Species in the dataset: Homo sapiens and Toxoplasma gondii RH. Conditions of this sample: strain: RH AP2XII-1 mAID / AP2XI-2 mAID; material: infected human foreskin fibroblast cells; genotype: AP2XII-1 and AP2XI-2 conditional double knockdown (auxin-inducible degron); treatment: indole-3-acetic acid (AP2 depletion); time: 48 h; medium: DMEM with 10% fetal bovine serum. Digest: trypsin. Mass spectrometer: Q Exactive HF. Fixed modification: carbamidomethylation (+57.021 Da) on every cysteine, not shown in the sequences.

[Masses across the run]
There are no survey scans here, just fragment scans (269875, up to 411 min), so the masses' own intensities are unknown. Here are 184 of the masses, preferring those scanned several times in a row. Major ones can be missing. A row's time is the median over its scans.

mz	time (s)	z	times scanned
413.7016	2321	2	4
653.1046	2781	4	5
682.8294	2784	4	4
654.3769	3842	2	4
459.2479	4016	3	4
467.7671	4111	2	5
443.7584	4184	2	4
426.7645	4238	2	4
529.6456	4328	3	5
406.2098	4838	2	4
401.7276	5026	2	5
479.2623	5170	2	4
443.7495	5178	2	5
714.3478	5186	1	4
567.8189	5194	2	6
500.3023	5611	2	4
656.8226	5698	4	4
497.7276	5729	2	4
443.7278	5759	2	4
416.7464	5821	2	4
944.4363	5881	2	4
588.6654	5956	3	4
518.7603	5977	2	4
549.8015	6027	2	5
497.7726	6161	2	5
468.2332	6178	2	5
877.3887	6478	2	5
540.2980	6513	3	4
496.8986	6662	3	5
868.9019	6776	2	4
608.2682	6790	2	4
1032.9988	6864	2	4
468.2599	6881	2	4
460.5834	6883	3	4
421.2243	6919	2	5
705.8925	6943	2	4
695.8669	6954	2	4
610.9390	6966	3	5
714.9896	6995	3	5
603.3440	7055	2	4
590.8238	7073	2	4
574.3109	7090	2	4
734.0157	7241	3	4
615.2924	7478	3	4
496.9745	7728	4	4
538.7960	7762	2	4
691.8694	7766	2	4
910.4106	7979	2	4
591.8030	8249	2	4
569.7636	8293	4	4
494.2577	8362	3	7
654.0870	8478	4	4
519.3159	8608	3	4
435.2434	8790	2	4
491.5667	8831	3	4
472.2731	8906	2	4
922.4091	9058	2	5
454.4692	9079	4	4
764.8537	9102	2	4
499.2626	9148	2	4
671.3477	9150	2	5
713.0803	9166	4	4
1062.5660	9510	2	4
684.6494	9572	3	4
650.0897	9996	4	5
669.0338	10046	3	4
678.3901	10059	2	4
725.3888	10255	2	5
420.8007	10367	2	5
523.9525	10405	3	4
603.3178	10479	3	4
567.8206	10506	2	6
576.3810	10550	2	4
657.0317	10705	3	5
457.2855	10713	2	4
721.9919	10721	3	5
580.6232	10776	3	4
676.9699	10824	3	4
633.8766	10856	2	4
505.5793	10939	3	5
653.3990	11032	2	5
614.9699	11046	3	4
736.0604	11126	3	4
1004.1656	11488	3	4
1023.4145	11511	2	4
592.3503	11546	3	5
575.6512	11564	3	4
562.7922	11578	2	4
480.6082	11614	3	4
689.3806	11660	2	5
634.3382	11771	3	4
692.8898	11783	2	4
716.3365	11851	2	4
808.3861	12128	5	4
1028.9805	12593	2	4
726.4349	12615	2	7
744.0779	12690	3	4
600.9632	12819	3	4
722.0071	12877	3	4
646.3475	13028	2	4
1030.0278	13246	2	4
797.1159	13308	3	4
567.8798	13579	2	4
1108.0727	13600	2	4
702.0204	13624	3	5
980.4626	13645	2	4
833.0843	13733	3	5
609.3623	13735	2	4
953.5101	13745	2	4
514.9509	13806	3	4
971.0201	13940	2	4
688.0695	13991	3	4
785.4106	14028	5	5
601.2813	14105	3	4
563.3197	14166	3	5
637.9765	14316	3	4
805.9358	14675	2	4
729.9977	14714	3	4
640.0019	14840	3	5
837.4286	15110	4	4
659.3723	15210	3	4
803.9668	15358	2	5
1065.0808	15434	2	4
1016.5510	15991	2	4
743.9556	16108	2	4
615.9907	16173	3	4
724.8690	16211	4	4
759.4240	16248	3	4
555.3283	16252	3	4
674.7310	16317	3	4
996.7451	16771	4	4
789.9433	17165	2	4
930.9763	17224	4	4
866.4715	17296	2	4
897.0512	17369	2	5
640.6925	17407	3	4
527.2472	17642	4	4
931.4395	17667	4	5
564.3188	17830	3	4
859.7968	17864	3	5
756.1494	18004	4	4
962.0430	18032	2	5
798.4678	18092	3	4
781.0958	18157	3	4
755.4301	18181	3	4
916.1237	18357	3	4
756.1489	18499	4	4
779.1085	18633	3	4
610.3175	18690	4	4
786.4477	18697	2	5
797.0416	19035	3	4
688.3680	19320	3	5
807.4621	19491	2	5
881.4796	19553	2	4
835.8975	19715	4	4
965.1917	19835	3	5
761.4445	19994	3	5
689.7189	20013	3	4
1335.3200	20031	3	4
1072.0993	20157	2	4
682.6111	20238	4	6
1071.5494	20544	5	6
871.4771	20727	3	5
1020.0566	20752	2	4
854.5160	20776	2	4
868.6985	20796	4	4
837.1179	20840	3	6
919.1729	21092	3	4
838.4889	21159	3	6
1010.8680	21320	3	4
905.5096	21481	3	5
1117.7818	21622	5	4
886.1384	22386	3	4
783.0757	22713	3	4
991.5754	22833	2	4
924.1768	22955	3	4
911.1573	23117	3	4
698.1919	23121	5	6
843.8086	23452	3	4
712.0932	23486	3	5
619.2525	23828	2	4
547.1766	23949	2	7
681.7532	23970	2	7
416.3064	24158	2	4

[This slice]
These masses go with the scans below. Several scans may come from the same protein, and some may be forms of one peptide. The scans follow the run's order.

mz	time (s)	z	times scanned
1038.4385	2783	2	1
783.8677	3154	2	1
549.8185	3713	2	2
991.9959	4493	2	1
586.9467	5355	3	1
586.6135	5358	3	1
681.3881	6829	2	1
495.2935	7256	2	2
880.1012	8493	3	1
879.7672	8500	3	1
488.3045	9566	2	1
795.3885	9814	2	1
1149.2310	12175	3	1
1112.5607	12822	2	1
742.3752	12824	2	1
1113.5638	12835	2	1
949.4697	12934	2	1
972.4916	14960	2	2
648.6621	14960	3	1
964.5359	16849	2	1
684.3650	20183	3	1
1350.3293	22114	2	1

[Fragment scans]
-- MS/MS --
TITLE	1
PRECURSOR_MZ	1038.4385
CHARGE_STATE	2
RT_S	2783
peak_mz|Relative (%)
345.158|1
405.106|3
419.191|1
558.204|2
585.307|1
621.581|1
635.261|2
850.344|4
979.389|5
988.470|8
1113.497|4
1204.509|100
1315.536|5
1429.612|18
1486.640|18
First choice: AICEDGPQPQENTSEEDR picked at isotope +1
Certainty: 90%
Source protein: Histone arginine methyltransferase PRMT3 (BN1205_056120, B9QIS1, Toxoplasma gondii)
Fragment assignments: 419.191: y3 | 635.261: y5 | 850.344: y7 | 979.389: y8 | 1204.509: y10 | 1429.612: y12 | 1486.640: y13 | 345.158: b3 | 1315.536: y11-NH3 | 405.106: internal-CED

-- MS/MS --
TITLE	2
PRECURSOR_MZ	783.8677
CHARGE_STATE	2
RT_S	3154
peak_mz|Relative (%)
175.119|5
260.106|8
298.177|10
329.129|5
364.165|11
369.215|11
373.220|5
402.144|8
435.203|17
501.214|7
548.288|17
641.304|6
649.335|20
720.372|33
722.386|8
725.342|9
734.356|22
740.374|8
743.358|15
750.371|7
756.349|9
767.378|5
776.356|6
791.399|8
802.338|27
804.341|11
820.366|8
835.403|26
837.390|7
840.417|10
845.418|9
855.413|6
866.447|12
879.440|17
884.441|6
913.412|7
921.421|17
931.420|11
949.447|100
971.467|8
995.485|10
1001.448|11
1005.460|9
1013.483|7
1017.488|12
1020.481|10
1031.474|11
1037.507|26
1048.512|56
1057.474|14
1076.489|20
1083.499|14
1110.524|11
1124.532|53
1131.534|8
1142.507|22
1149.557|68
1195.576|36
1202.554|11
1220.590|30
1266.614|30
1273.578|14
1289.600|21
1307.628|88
First choice: VCSATVNDATLAGCK
Certainty: 99%
Source protein: SAG-related sequence SRS40E (TGRH88_044410, A0A7J6JZ96, Toxoplasma gondii)
Fragment assignments: 364.165: y3 | 435.203: y4 | 548.288: y5 | 649.335: y6 | 720.372: y7 | 835.403: y8 | 949.447: y9 | 1048.512: y10 | 1149.557: y11 | 1220.590: y12 | 1307.628: y13 | 260.106: b2 | 329.129: b3-H2O | 501.214: b5-H2O

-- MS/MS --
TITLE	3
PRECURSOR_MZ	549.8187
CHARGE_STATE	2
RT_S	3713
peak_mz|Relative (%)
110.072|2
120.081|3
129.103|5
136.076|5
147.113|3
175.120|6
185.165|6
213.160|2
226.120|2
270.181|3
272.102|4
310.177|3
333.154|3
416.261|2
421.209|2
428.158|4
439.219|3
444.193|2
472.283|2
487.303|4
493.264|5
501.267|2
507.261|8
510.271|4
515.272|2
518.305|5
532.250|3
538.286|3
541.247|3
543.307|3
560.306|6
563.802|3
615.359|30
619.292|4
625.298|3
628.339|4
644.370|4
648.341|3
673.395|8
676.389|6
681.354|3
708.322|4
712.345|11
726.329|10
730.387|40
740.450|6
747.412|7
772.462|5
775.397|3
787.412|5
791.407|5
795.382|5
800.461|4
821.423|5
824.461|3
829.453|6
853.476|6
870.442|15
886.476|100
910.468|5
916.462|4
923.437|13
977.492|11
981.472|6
First choice: VIGVDGAAGIAR
Certainty: 99%
Source protein: Histone arginine methyltransferase PRMT3 (BN1205_056120, B9QIS1, Toxoplasma gondii)
Fragment assignments: 175.120: y1 | 416.261: y4 | 487.303: y5 | 615.359: y7 | 730.387: y8 | 829.453: y9 | 886.476: y10 | 213.160: b2 | 270.181: b3 | 853.476: b10 | 185.165: a2

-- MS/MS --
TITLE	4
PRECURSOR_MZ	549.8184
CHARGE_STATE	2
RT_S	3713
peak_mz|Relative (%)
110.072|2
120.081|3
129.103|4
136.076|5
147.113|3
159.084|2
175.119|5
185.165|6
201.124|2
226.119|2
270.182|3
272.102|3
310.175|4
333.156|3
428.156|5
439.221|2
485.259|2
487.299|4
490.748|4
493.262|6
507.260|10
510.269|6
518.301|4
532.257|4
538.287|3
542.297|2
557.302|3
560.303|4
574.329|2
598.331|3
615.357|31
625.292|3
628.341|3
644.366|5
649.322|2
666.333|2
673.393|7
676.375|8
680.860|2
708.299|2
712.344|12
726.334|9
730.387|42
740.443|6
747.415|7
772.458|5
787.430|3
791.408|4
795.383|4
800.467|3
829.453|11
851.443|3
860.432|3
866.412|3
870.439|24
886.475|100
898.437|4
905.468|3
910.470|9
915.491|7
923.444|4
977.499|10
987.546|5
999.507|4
Same precursor as scan 3 and at about the same time. Shared peaks include scan 3's b3, y1, y5, y7, y8, y9 and y10.
First choice: VIGVDGAAGIAR
Certainty: 99%
Source protein: Histone arginine methyltransferase PRMT3 (BN1205_056120, B9QIS1, Toxoplasma gondii)
Fragment assignments: 175.119: y1 | 487.299: y5 | 615.357: y7 | 730.387: y8 | 829.453: y9 | 886.475: y10 | 270.182: b3 | 598.331: y7-NH3 | 185.165: a2

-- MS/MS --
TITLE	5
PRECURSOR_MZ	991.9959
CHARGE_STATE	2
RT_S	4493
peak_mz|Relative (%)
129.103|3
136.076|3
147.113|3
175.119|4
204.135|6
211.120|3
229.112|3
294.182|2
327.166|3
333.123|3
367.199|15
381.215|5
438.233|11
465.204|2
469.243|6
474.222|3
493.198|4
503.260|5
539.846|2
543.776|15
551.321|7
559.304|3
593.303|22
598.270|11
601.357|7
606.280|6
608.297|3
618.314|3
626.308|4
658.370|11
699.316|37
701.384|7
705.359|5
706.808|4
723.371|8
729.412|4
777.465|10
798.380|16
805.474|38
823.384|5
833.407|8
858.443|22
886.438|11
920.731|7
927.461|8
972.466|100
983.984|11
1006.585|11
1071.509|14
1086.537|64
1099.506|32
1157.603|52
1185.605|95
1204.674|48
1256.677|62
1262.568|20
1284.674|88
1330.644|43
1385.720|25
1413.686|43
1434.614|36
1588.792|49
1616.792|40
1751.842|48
First choice: ARPSFVAENNVVTCAYGK
Certainty: 99%
Source protein: SAG-related sequence SRS40E (TGRH88_044410, A0A7J6JZ96, Toxoplasma gondii)
Fragment assignments: 147.113: y1 | 204.135: y2 | 367.199: y3 | 438.233: y4 | 598.270: y5 | 699.316: y6 | 798.380: y7 | 559.304: b5 | 658.370: b6 | 729.412: b7 | 858.443: b8 | 1086.537: b10 | 543.776: b10^2 | 1185.605: b11 | 593.303: b11^2 | 1284.674: b12 | 1385.720: b13 | 1616.792: b15 | 129.103: y1-H2O | 211.120: b2-NH3 | 1157.603: a11 | 1256.677: a12 | 1588.792: a15 | 333.123: internal-TCA | 136.076: Imm-Y

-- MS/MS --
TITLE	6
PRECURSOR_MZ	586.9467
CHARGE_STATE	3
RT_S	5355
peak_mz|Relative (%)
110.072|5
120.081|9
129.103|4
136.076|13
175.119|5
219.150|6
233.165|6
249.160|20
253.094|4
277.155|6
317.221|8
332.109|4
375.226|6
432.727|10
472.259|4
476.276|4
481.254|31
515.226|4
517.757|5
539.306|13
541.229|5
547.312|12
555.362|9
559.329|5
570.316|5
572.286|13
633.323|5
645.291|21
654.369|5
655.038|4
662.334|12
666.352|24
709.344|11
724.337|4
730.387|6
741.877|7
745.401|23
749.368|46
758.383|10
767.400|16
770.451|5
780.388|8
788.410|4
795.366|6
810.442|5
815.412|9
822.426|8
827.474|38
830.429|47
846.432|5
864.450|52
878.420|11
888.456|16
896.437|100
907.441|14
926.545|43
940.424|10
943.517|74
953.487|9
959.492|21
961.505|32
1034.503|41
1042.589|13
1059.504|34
First choice: DHAASELPDLHAYYR picked at isotope +1
Certainty: 60%
Not ruled out: other, 40%
Source protein: Histone arginine methyltransferase PRMT3 (BN1205_056120, B9QIS1, Toxoplasma gondii), if the peptide is right
Fragment assignments: 175.119: y1 | 572.286: y4 | 709.344: y5 | 822.426: y6 | 1034.503: y8 | 517.757: y8^2 | 253.094: b2 | 724.337: b7 | 110.072: Imm-H | 136.076: Imm-Y

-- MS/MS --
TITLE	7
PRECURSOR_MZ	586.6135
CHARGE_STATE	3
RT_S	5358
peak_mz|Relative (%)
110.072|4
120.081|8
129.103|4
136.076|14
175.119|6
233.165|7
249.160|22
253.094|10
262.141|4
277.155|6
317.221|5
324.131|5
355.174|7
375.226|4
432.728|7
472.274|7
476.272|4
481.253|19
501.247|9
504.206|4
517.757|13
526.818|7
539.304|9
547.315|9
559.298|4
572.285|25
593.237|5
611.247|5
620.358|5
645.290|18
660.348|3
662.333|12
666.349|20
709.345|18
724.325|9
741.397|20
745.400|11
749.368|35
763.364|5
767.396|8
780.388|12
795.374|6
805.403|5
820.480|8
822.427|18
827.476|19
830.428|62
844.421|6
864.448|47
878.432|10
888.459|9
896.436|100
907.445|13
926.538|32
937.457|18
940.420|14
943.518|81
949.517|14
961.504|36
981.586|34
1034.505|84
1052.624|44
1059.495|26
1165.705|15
First choice: DHAASELPDLHAYYR
Certainty: 99%
Source protein: Histone arginine methyltransferase PRMT3 (BN1205_056120, B9QIS1, Toxoplasma gondii)
Fragment assignments: 175.119: y1 | 501.247: y3 | 572.285: y4 | 709.345: y5 | 355.174: y5^2 | 822.427: y6 | 937.457: y7 | 1034.505: y8 | 517.757: y8^2 | 253.094: b2 | 324.131: b3 | 611.247: b6 | 724.325: b7 | 805.403: y6-NH3 | 593.237: b6-H2O | 110.072: Imm-H | 136.076: Imm-Y
Another precursor seems to contribute: LYTNTLASQVRPLGPK (3+), giving 277.155: b2 | 864.448: b8 | 981.586: y9 | 1052.624: y10 | 1165.705: y11

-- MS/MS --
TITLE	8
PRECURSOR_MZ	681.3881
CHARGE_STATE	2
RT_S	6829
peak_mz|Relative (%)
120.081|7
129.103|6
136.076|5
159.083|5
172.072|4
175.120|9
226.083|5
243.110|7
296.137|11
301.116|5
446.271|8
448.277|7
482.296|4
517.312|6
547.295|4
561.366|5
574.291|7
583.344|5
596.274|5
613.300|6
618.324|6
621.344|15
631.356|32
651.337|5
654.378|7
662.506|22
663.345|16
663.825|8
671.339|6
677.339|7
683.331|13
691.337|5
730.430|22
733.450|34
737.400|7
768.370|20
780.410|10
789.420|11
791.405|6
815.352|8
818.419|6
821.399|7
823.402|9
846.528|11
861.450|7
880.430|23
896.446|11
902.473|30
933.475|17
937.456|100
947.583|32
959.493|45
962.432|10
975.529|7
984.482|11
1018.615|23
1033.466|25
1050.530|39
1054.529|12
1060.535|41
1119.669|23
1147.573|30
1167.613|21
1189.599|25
First choice: NGATATITALTLSK
Certainty: 99%
Source protein: SAG-related sequence SRS40E (TGRH88_044410, A0A7J6JZ96, Toxoplasma gondii)
Fragment assignments: 448.277: y4 | 561.366: y5 | 733.450: y7 | 846.528: y8 | 947.583: y9 | 1018.615: y10 | 1119.669: y11 | 172.072: b2 | 243.110: b3 | 129.103: y1-H2O | 226.083: b3-NH3
Another precursor seems to contribute: DANIQALQETGGDVNAAISR (3+), giving 175.120: y1 | 301.116: b3 | 446.271: y4 | 517.312: y5 | 613.300: b6 | 631.356: y6 | 902.473: y9 | 959.493: y10 | 1060.535: y11

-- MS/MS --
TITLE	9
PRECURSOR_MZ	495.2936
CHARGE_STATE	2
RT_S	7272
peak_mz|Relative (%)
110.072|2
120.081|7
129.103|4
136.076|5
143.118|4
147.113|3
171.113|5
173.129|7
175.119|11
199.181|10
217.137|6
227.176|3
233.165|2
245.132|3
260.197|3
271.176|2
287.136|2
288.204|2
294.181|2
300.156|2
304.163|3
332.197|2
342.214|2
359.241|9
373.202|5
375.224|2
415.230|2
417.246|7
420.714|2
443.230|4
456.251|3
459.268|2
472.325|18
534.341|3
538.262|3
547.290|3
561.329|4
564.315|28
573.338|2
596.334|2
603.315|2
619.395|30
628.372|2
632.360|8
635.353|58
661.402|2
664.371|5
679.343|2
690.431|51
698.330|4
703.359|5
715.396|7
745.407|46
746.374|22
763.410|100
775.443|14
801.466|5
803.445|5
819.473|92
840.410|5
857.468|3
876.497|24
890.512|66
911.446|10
First choice: VAEAFLALR
Certainty: 99%
Source protein: Histone arginine methyltransferase PRMT3 (BN1205_056120, B9QIS1, Toxoplasma gondii)
Fragment assignments: 175.119: y1 | 288.204: y2 | 359.241: y3 | 472.325: y4 | 619.395: y5 | 690.431: y6 | 819.473: y7 | 890.512: y8 | 171.113: b2 | 300.156: b3 | 271.176: y2-NH3 | 342.214: y3-NH3 | 801.466: y7-H2O | 143.118: a2 | 332.197: internal-AFL | 120.081: Imm-F
Another precursor seems to contribute: LLQAFLER (2+), giving 227.176: b2 | 304.163: y2 | 417.246: y3 | 564.315: y4 | 573.338: b5 | 635.353: y5 | 763.410: y6 | 876.497: y7

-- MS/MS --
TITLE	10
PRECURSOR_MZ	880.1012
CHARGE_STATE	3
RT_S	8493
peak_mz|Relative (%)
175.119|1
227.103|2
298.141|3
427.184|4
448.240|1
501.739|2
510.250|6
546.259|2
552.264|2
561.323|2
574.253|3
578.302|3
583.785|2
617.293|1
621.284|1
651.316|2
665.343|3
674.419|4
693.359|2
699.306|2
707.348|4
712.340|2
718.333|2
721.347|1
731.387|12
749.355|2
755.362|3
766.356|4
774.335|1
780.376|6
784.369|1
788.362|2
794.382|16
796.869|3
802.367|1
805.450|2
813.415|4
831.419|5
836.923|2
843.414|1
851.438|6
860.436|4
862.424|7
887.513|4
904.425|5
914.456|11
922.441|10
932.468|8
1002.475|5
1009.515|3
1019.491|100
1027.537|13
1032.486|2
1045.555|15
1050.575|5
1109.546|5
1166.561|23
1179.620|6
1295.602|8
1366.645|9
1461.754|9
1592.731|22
First choice: SKDQSATLTIPEAEFPQSEQQFR picked at isotope +1
Certainty: 99%
Source protein: SAG-related sequence SRS40E (TGRH88_044410, A0A7J6JZ96, Toxoplasma gondii)
Fragment assignments: 175.119: y1 | 578.302: y4 | 707.348: y5 | 794.382: y6 | 922.441: y7 | 1019.491: y8 | 510.250: y8^2 | 1166.561: y9 | 583.785: y9^2 | 1295.602: y10 | 1366.645: y11 | 1592.731: y13 | 796.869: y13^2 | 546.259: b5 | 617.293: b6 | 718.333: b7 | 831.419: b8 | 932.468: b9 | 1045.555: b10 | 904.425: y7-H2O | 1002.475: y8-NH3 | 501.739: y8-NH3^2 | 788.362: y13-NH3^2 | 813.415: b8-H2O | 914.456: b9-H2O | 1027.537: b10-H2O | 227.103: internal-PE | 298.141: internal-PEA | 427.184: internal-PEAE | 574.253: internal-PEAEF

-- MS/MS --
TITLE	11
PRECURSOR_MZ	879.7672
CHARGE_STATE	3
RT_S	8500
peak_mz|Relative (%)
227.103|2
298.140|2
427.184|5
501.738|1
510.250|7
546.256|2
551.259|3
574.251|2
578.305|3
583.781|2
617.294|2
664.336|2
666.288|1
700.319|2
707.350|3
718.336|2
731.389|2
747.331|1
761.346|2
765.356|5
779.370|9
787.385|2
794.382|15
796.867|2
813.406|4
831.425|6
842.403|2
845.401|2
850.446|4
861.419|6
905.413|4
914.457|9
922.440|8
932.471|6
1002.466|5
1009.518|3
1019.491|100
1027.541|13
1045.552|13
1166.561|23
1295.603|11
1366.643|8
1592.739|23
First choice: SKDQSATLTIPEAEFPQSEQQFR
Certainty: 99%
Source protein: SAG-related sequence SRS40E (TGRH88_044410, A0A7J6JZ96, Toxoplasma gondii)
Fragment assignments: 578.305: y4 | 707.350: y5 | 794.382: y6 | 922.440: y7 | 1019.491: y8 | 510.250: y8^2 | 1166.561: y9 | 583.781: y9^2 | 1295.603: y10 | 1366.643: y11 | 1592.739: y13 | 796.867: y13^2 | 546.256: b5 | 617.294: b6 | 718.336: b7 | 831.425: b8 | 932.471: b9 | 1045.552: b10 | 905.413: y7-NH3 | 1002.466: y8-NH3 | 501.738: y8-NH3^2 | 813.406: b8-H2O | 914.457: b9-H2O | 1027.541: b10-H2O | 227.103: internal-PE | 298.140: internal-PEA | 427.184: internal-PEAE | 574.251: internal-PEAEF

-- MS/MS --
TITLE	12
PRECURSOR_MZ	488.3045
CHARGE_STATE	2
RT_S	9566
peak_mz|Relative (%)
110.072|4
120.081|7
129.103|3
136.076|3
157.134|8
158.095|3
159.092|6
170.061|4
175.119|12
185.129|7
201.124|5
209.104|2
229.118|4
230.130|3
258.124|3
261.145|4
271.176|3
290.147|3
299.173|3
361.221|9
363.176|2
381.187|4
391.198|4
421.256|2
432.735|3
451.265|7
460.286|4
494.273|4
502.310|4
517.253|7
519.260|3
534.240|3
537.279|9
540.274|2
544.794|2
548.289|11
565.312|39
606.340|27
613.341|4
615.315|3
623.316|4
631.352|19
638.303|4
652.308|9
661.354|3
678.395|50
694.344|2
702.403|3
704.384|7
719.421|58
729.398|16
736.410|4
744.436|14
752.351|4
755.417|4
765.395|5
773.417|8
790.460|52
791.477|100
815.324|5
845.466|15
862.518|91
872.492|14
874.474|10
First choice: IALINYLR
Certainty: 99%
Source protein: Histone arginine methyltransferase PRMT3 (BN1205_056120, B9QIS1, Toxoplasma gondii)
Fragment assignments: 175.119: y1 | 451.265: y3 | 565.312: y4 | 678.395: y5 | 791.477: y6 | 862.518: y7 | 185.129: b2 | 158.095: y1-NH3 | 271.176: y2-NH3 | 548.289: y4-NH3 | 157.134: a2 | 391.198: internal-INY | 136.076: Imm-Y

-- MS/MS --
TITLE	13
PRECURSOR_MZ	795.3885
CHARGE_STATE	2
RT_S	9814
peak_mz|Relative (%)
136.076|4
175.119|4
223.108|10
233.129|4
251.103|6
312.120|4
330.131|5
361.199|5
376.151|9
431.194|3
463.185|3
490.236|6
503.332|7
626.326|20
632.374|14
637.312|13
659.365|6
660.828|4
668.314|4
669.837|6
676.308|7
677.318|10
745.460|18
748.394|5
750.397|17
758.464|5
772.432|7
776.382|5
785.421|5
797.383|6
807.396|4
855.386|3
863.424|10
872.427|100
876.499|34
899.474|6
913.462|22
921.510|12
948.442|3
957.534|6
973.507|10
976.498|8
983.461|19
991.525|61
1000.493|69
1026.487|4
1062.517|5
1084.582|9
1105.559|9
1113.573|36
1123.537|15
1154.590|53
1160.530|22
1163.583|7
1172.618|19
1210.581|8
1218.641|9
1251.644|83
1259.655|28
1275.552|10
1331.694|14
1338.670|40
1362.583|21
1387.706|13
First choice: EEAFLQPVWAEDR
Certainty: 95%
Source protein: Histone arginine methyltransferase PRMT3 (BN1205_056120, B9QIS1, Toxoplasma gondii)
Fragment assignments: 175.119: y1 | 676.308: y5 | 872.427: y7 | 1000.493: y8 | 1113.573: y9 | 330.131: b3 | 983.461: y8-NH3 | 312.120: b3-H2O | 797.383: b7-H2O
Another precursor seems to contribute: SYSPYDMLESIRK (2+), giving 251.103: b2 | 503.332: y4 | 632.374: y5 | 745.460: y6 | 876.499: y7 | 991.525: y8 | 1154.590: y9 | 1251.644: y10 | 1338.670: y11

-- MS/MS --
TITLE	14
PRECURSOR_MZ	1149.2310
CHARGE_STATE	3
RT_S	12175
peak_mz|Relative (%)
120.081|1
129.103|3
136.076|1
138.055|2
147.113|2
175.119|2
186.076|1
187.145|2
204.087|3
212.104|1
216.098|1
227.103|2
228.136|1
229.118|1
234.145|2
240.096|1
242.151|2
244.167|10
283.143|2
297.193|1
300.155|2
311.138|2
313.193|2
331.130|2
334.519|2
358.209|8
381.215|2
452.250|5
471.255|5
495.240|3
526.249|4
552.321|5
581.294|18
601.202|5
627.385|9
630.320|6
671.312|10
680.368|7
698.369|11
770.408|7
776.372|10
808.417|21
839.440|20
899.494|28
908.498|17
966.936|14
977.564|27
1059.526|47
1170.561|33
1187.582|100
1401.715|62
First choice: ESNPEPLKVEMTTEMNTLTIQCGSQGVLNPK
Certainty: 90%
Source protein: SAG-related sequence SRS40E (TGRH88_044410, A0A7J6JZ96, Toxoplasma gondii)
Fragment assignments: 147.113: y1 | 244.167: y2 | 358.209: y3 | 627.385: y6 | 899.494: y9 | 1059.526: y10 | 1187.582: y11 | 1401.715: y13 | 331.130: b3 | 129.103: y1-H2O | 1170.561: y11-NH3 | 212.104: internal-NP | 216.098: internal-NT | 227.103: internal-PE | 228.136: internal-LN | 229.118: internal-VE | 242.151: internal-IQ

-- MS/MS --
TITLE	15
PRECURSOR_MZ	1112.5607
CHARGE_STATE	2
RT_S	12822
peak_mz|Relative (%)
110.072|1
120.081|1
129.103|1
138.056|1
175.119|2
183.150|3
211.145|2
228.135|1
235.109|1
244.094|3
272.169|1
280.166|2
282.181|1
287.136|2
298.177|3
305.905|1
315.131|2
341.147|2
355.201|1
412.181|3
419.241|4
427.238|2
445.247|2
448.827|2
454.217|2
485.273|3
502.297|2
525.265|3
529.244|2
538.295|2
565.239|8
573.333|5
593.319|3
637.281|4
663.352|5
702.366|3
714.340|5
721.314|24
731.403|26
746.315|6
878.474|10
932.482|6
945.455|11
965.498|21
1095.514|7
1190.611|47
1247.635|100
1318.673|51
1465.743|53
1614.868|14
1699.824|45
First choice: AGDAPISFFAGPQSFGTAQNLK
Certainty: 99%
Source protein: Histone arginine methyltransferase PRMT3 (BN1205_056120, B9QIS1, Toxoplasma gondii)
Fragment assignments: 502.297: y4 | 573.333: y5 | 731.403: y7 | 878.474: y8 | 965.498: y9 | 1190.611: y11 | 1247.635: y12 | 1318.673: y13 | 1465.743: y14 | 1699.824: y16 | 244.094: b3 | 315.131: b4 | 412.181: b5 | 525.265: b6 | 129.103: y1-H2O | 485.273: y4-NH3 | 287.136: a4 | 183.150: internal-PI-CO | 211.145: internal-PI | 228.135: internal-NL | 235.109: internal-SF | 280.166: internal-PIS-H2O | 282.181: internal-API | 298.177: internal-PIS | 341.147: internal-GDAP | 445.247: internal-PISF | 663.352: internal-PISFFA | 120.081: Imm-F

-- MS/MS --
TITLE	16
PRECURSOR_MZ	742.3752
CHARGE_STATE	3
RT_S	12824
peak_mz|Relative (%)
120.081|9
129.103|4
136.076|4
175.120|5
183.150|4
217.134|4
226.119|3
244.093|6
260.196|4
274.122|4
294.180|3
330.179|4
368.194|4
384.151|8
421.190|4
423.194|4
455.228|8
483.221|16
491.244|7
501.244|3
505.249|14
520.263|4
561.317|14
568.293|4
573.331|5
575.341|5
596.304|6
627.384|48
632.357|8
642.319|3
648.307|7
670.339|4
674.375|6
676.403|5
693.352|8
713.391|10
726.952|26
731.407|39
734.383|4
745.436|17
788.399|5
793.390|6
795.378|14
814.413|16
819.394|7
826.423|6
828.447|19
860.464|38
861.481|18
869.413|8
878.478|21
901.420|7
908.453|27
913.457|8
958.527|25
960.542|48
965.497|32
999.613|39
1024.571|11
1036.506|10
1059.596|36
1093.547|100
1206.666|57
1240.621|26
First choice: AGDAPISFFAGPQSFGTAQNLK picked at isotope +1
Certainty: 85%
Not ruled out: other, 15%
Source protein: Histone arginine methyltransferase PRMT3 (BN1205_056120, B9QIS1, Toxoplasma gondii)
Fragment assignments: 260.196: y2 | 573.331: y5 | 674.375: y6 | 731.407: y7 | 878.478: y8 | 965.497: y9 | 1093.547: y10 | 244.093: b3 | 129.103: y1-H2O | 713.391: y7-H2O | 860.464: y8-H2O | 226.119: internal-AGP | 120.081: Imm-F

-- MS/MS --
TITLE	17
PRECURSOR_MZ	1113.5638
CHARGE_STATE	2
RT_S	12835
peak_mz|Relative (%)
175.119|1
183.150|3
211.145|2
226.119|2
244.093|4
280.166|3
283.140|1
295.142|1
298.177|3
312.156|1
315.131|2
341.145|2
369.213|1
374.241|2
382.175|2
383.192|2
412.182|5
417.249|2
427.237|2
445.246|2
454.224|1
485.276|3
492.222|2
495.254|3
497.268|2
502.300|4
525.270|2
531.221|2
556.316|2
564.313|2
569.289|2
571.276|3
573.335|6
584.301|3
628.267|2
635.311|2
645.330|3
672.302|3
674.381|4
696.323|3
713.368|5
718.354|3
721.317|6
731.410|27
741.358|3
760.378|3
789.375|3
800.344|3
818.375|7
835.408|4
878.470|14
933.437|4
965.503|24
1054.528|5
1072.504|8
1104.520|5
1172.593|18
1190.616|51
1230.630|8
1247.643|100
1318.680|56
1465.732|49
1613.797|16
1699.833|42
First choice: AGDAPISFFAGPQSFGTAQNLK picked at isotope +2
Certainty: 99%
Source protein: Histone arginine methyltransferase PRMT3 (BN1205_056120, B9QIS1, Toxoplasma gondii)
Fragment assignments: 374.241: y3 | 502.300: y4 | 573.335: y5 | 674.381: y6 | 731.410: y7 | 878.470: y8 | 965.503: y9 | 1190.616: y11 | 1247.643: y12 | 1318.680: y13 | 1465.732: y14 | 1699.833: y16 | 244.093: b3 | 315.131: b4 | 412.182: b5 | 525.270: b6 | 485.276: y4-NH3 | 556.316: y5-NH3 | 1172.593: y11-H2O | 1230.630: y12-NH3 | 741.358: b8-H2O | 497.268: a6 | 183.150: internal-PI-CO | 211.145: internal-PI | 226.119: internal-PQ | 280.166: internal-PIS-H2O | 283.140: internal-GPQ | 295.142: internal-FF | 298.177: internal-PIS | 341.145: internal-GDAP | 369.213: internal-APIS | 382.175: internal-SFF | 445.246: internal-PISF

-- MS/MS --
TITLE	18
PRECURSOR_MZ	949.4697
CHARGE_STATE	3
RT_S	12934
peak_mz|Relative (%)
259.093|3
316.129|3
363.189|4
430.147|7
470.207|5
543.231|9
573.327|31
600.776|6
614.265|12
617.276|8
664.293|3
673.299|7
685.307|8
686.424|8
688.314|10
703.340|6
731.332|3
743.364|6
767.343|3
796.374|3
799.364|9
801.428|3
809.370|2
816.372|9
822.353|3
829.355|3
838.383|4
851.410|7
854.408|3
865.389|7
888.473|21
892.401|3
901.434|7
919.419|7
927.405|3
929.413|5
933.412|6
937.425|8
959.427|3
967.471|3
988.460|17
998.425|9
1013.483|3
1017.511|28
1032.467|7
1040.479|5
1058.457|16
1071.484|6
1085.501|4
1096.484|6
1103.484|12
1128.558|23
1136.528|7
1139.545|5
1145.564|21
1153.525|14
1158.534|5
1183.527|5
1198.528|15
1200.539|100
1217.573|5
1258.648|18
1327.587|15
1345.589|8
First choice: EGELAKDGEEWTLQLQESDLPLTDK picked at isotope +2
Certainty: 90%
Source protein: SAG-related sequence SRS40E (TGRH88_044410, A0A7J6JZ96, Toxoplasma gondii)
Fragment assignments: 363.189: y3 | 573.327: y5 | 801.428: y7 | 888.473: y8 | 1017.511: y9 | 1145.564: y10 | 1258.648: y11 | 743.364: b7 | 929.413: b9 | 1058.457: b10 | 1345.589: b12 | 673.299: b12^2 | 1136.528: b20^2 | 1128.558: y10-NH3 | 614.265: b11-NH3^2 | 1327.587: b12-H2O | 664.293: b12-H2O^2 | 1013.483: b18-H2O^2 | 1071.484: b19-NH3^2

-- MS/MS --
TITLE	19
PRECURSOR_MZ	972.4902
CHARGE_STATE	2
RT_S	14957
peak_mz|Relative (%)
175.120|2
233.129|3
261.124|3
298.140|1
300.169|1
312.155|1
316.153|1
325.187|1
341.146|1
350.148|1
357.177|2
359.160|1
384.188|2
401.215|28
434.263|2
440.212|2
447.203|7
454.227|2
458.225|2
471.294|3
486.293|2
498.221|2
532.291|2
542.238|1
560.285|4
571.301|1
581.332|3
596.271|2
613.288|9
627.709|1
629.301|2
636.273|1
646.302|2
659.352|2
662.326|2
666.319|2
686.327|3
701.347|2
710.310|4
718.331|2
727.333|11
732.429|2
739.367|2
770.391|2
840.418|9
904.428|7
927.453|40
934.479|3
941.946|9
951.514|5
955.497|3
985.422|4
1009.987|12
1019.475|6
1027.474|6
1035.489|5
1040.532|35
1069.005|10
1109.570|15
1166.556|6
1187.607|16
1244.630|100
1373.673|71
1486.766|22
First choice: AAVDTLEGFLSLNPDPER
Certainty: 99%
Source protein: Histone arginine methyltransferase PRMT3 (BN1205_056120, B9QIS1, Toxoplasma gondii)
Fragment assignments: 175.120: y1 | 401.215: y3 | 613.288: y5 | 727.333: y6 | 840.418: y7 | 927.453: y8 | 1040.532: y9 | 1187.607: y10 | 1244.630: y11 | 1373.673: y12 | 1486.766: y13 | 357.177: b4 | 458.225: b5 | 571.301: b6 | 904.428: b9 | 384.188: y3-NH3 | 596.271: y5-NH3 | 710.310: y6-NH3 | 440.212: b5-H2O | 739.367: b8-H2O | 298.140: internal-VDT-H2O | 316.153: internal-VDT | 325.187: internal-LNP

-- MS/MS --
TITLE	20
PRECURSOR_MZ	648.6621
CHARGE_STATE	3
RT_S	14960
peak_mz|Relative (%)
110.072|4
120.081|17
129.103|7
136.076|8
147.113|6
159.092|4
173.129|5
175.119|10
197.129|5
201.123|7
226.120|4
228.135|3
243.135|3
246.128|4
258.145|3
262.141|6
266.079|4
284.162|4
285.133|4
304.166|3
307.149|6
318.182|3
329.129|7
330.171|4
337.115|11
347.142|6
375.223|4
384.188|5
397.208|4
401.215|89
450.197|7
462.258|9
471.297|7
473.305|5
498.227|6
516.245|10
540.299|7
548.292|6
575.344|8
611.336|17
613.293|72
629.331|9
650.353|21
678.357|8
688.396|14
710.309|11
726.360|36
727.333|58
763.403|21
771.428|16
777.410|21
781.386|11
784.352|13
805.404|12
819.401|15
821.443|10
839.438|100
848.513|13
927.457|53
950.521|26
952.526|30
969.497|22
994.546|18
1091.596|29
The same neutral mass as scan 19, at another charge and at about the same time. Shared peaks include scan 19's y1, y3, y5, y6 and y8.
First choice: AAVDTLEGFLSLNPDPER
Certainty: 90%
Source protein: Histone arginine methyltransferase PRMT3 (BN1205_056120, B9QIS1, Toxoplasma gondii)
Fragment assignments: 175.119: y1 | 304.166: y2 | 401.215: y3 | 516.245: y4 | 613.293: y5 | 307.149: y5^2 | 727.333: y6 | 927.457: y8 | 384.188: y3-NH3 | 498.227: y4-H2O | 710.309: y6-NH3 | 318.182: internal-GFL | 120.081: Imm-F

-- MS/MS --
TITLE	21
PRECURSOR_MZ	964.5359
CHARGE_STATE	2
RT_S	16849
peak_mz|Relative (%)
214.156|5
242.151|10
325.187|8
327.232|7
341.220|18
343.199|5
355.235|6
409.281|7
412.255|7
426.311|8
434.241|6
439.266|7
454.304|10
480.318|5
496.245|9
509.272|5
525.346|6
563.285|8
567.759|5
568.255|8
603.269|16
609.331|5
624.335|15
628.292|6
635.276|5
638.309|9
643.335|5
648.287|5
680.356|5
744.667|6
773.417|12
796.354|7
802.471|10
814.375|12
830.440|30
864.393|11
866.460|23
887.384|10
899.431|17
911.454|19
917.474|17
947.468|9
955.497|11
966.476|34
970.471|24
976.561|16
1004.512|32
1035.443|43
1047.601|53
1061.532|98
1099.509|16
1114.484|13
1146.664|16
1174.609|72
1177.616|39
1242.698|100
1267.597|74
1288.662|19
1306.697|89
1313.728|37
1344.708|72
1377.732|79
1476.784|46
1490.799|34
First choice: QITLQGLLGSSGPIEWTK
Certainty: 90%
Source protein: SAG-related sequence SRS40E (TGRH88_044410, A0A7J6JZ96, Toxoplasma gondii)
Fragment assignments: 434.241: y3 | 563.285: y4 | 773.417: y6 | 830.440: y7 | 917.474: y8 | 1004.512: y9 | 1061.532: y10 | 1174.609: y11 | 1344.708: y13 | 242.151: b2 | 343.199: b3 | 325.187: b3-H2O | 624.335: b6-NH3 | 214.156: a2 | 341.220: internal-GLLG | 412.255: internal-LQGL

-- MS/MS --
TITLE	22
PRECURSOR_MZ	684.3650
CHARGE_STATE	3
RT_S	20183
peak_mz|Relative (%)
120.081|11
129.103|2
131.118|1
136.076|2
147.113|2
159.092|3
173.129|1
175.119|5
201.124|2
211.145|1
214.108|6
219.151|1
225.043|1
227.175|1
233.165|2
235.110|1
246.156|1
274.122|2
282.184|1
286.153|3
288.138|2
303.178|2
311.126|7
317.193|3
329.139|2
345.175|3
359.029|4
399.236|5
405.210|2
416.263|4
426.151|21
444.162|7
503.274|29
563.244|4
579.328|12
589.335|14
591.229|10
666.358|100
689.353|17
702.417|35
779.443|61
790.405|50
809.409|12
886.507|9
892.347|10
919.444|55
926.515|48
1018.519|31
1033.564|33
First choice: KFEAILPSFVETWWAAR
Certainty: 99%
Source protein: SAG-related sequence SRS40E (TGRH88_044410, A0A7J6JZ96, Toxoplasma gondii)
Fragment assignments: 175.119: y1 | 246.156: y2 | 317.193: y3 | 503.274: y4 | 689.353: y5 | 345.175: y5^2 | 790.405: y6 | 919.444: y7 | 1018.519: y8 | 405.210: b3 | 589.335: b5 | 702.417: b6 | 886.507: b8 | 1033.564: b9 | 211.145: internal-LP | 227.175: internal-IL | 235.110: internal-SF | 120.081: Imm-F | 159.092: Imm-W

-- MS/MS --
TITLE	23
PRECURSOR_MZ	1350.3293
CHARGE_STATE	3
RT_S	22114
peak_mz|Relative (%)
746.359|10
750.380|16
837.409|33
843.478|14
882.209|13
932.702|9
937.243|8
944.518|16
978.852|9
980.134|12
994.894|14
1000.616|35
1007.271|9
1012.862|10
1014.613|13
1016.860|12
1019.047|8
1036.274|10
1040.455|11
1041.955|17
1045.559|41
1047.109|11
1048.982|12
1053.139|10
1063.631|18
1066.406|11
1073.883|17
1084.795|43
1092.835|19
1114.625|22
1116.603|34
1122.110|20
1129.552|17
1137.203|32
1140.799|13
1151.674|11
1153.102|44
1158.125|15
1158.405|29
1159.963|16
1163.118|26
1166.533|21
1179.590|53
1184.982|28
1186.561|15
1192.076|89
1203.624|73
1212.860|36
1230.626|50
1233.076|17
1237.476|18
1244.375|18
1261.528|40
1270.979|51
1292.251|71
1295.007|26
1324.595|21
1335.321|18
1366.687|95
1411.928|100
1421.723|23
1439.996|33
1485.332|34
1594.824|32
First choice: HAEVAELSPDCLLSDPSPFCLIDLYSATTEQVQALR picked at isotope +3
Certainty: 90%
Source protein: Histone arginine methyltransferase PRMT3 (BN1205_056120, B9QIS1, Toxoplasma gondii)
Fragment assignments: 843.478: y7 | 944.518: y8 | 1045.559: y9 | 1116.603: y10 | 1203.624: y11 | 1366.687: y12 | 1594.824: y14 | 750.380: b7 | 837.409: b8 | 746.359: internal-PFCLID

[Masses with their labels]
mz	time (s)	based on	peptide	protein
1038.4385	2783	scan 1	AICEDGPQPQENTSEEDR picked at isotope +1	Histone arginine methyltransferase PRMT3 (B9QIS1)
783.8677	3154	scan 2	VCSATVNDATLAGCK	SAG-related sequence SRS40E (A0A7J6JZ96)
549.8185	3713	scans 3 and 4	VIGVDGAAGIAR	Histone arginine methyltransferase PRMT3 (B9QIS1)
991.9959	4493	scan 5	ARPSFVAENNVVTCAYGK	SAG-related sequence SRS40E (A0A7J6JZ96)
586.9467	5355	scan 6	DHAASELPDLHAYYR picked at isotope +1 (uncertain)	Histone arginine methyltransferase PRMT3 (B9QIS1), if the peptide is right
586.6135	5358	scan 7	DHAASELPDLHAYYR	Histone arginine methyltransferase PRMT3 (B9QIS1)
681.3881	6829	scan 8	NGATATITALTLSK	SAG-related sequence SRS40E (A0A7J6JZ96)
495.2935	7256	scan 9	VAEAFLALR	Histone arginine methyltransferase PRMT3 (B9QIS1)
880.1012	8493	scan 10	SKDQSATLTIPEAEFPQSEQQFR picked at isotope +1	SAG-related sequence SRS40E (A0A7J6JZ96)
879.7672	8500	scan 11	SKDQSATLTIPEAEFPQSEQQFR	SAG-related sequence SRS40E (A0A7J6JZ96)
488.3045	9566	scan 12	IALINYLR	Histone arginine methyltransferase PRMT3 (B9QIS1)
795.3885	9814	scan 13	EEAFLQPVWAEDR	Histone arginine methyltransferase PRMT3 (B9QIS1)
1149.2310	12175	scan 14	ESNPEPLKVEMTTEMNTLTIQCGSQGVLNPK	SAG-related sequence SRS40E (A0A7J6JZ96)
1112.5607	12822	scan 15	AGDAPISFFAGPQSFGTAQNLK	Histone arginine methyltransferase PRMT3 (B9QIS1)
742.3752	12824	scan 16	AGDAPISFFAGPQSFGTAQNLK picked at isotope +1	Histone arginine methyltransferase PRMT3 (B9QIS1)
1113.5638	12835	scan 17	AGDAPISFFAGPQSFGTAQNLK picked at isotope +2	Histone arginine methyltransferase PRMT3 (B9QIS1)
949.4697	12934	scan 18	EGELAKDGEEWTLQLQESDLPLTDK picked at isotope +2	SAG-related sequence SRS40E (A0A7J6JZ96)
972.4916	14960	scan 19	AAVDTLEGFLSLNPDPER	Histone arginine methyltransferase PRMT3 (B9QIS1)
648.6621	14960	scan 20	AAVDTLEGFLSLNPDPER	Histone arginine methyltransferase PRMT3 (B9QIS1)
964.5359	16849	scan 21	QITLQGLLGSSGPIEWTK	SAG-related sequence SRS40E (A0A7J6JZ96)
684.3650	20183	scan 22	KFEAILPSFVETWWAAR	SAG-related sequence SRS40E (A0A7J6JZ96)
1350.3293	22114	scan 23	HAEVAELSPDCLLSDPSPFCLIDLYSATTEQVQALR picked at isotope +3	Histone arginine methyltransferase PRMT3 (B9QIS1)

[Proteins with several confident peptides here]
- Scans 1, 3, 4, 7, 9, 12, 13, 15, 16, 17, 19, 20 and 23: 9 peptides of Histone arginine methyltransferase PRMT3 (BN1205_056120, B9QIS1, Toxoplasma gondii). These scans cover residues 161-183, 224-232, 240-252, 320-337, 400-411, 550-585, 638-659 and 751-768 of its 802 residues. Scan 6 may belong here too.
- Scans 2, 5, 8, 10, 11, 14, 18, 21 and 22: 8 peptides of SAG-related sequence SRS40E (TGRH88_044410, A0A7J6JZ96, Toxoplasma gondii). These scans cover residues 81-94, 118-132, 142-159, 163-187, 218-266 and 287-326 of its 396 residues.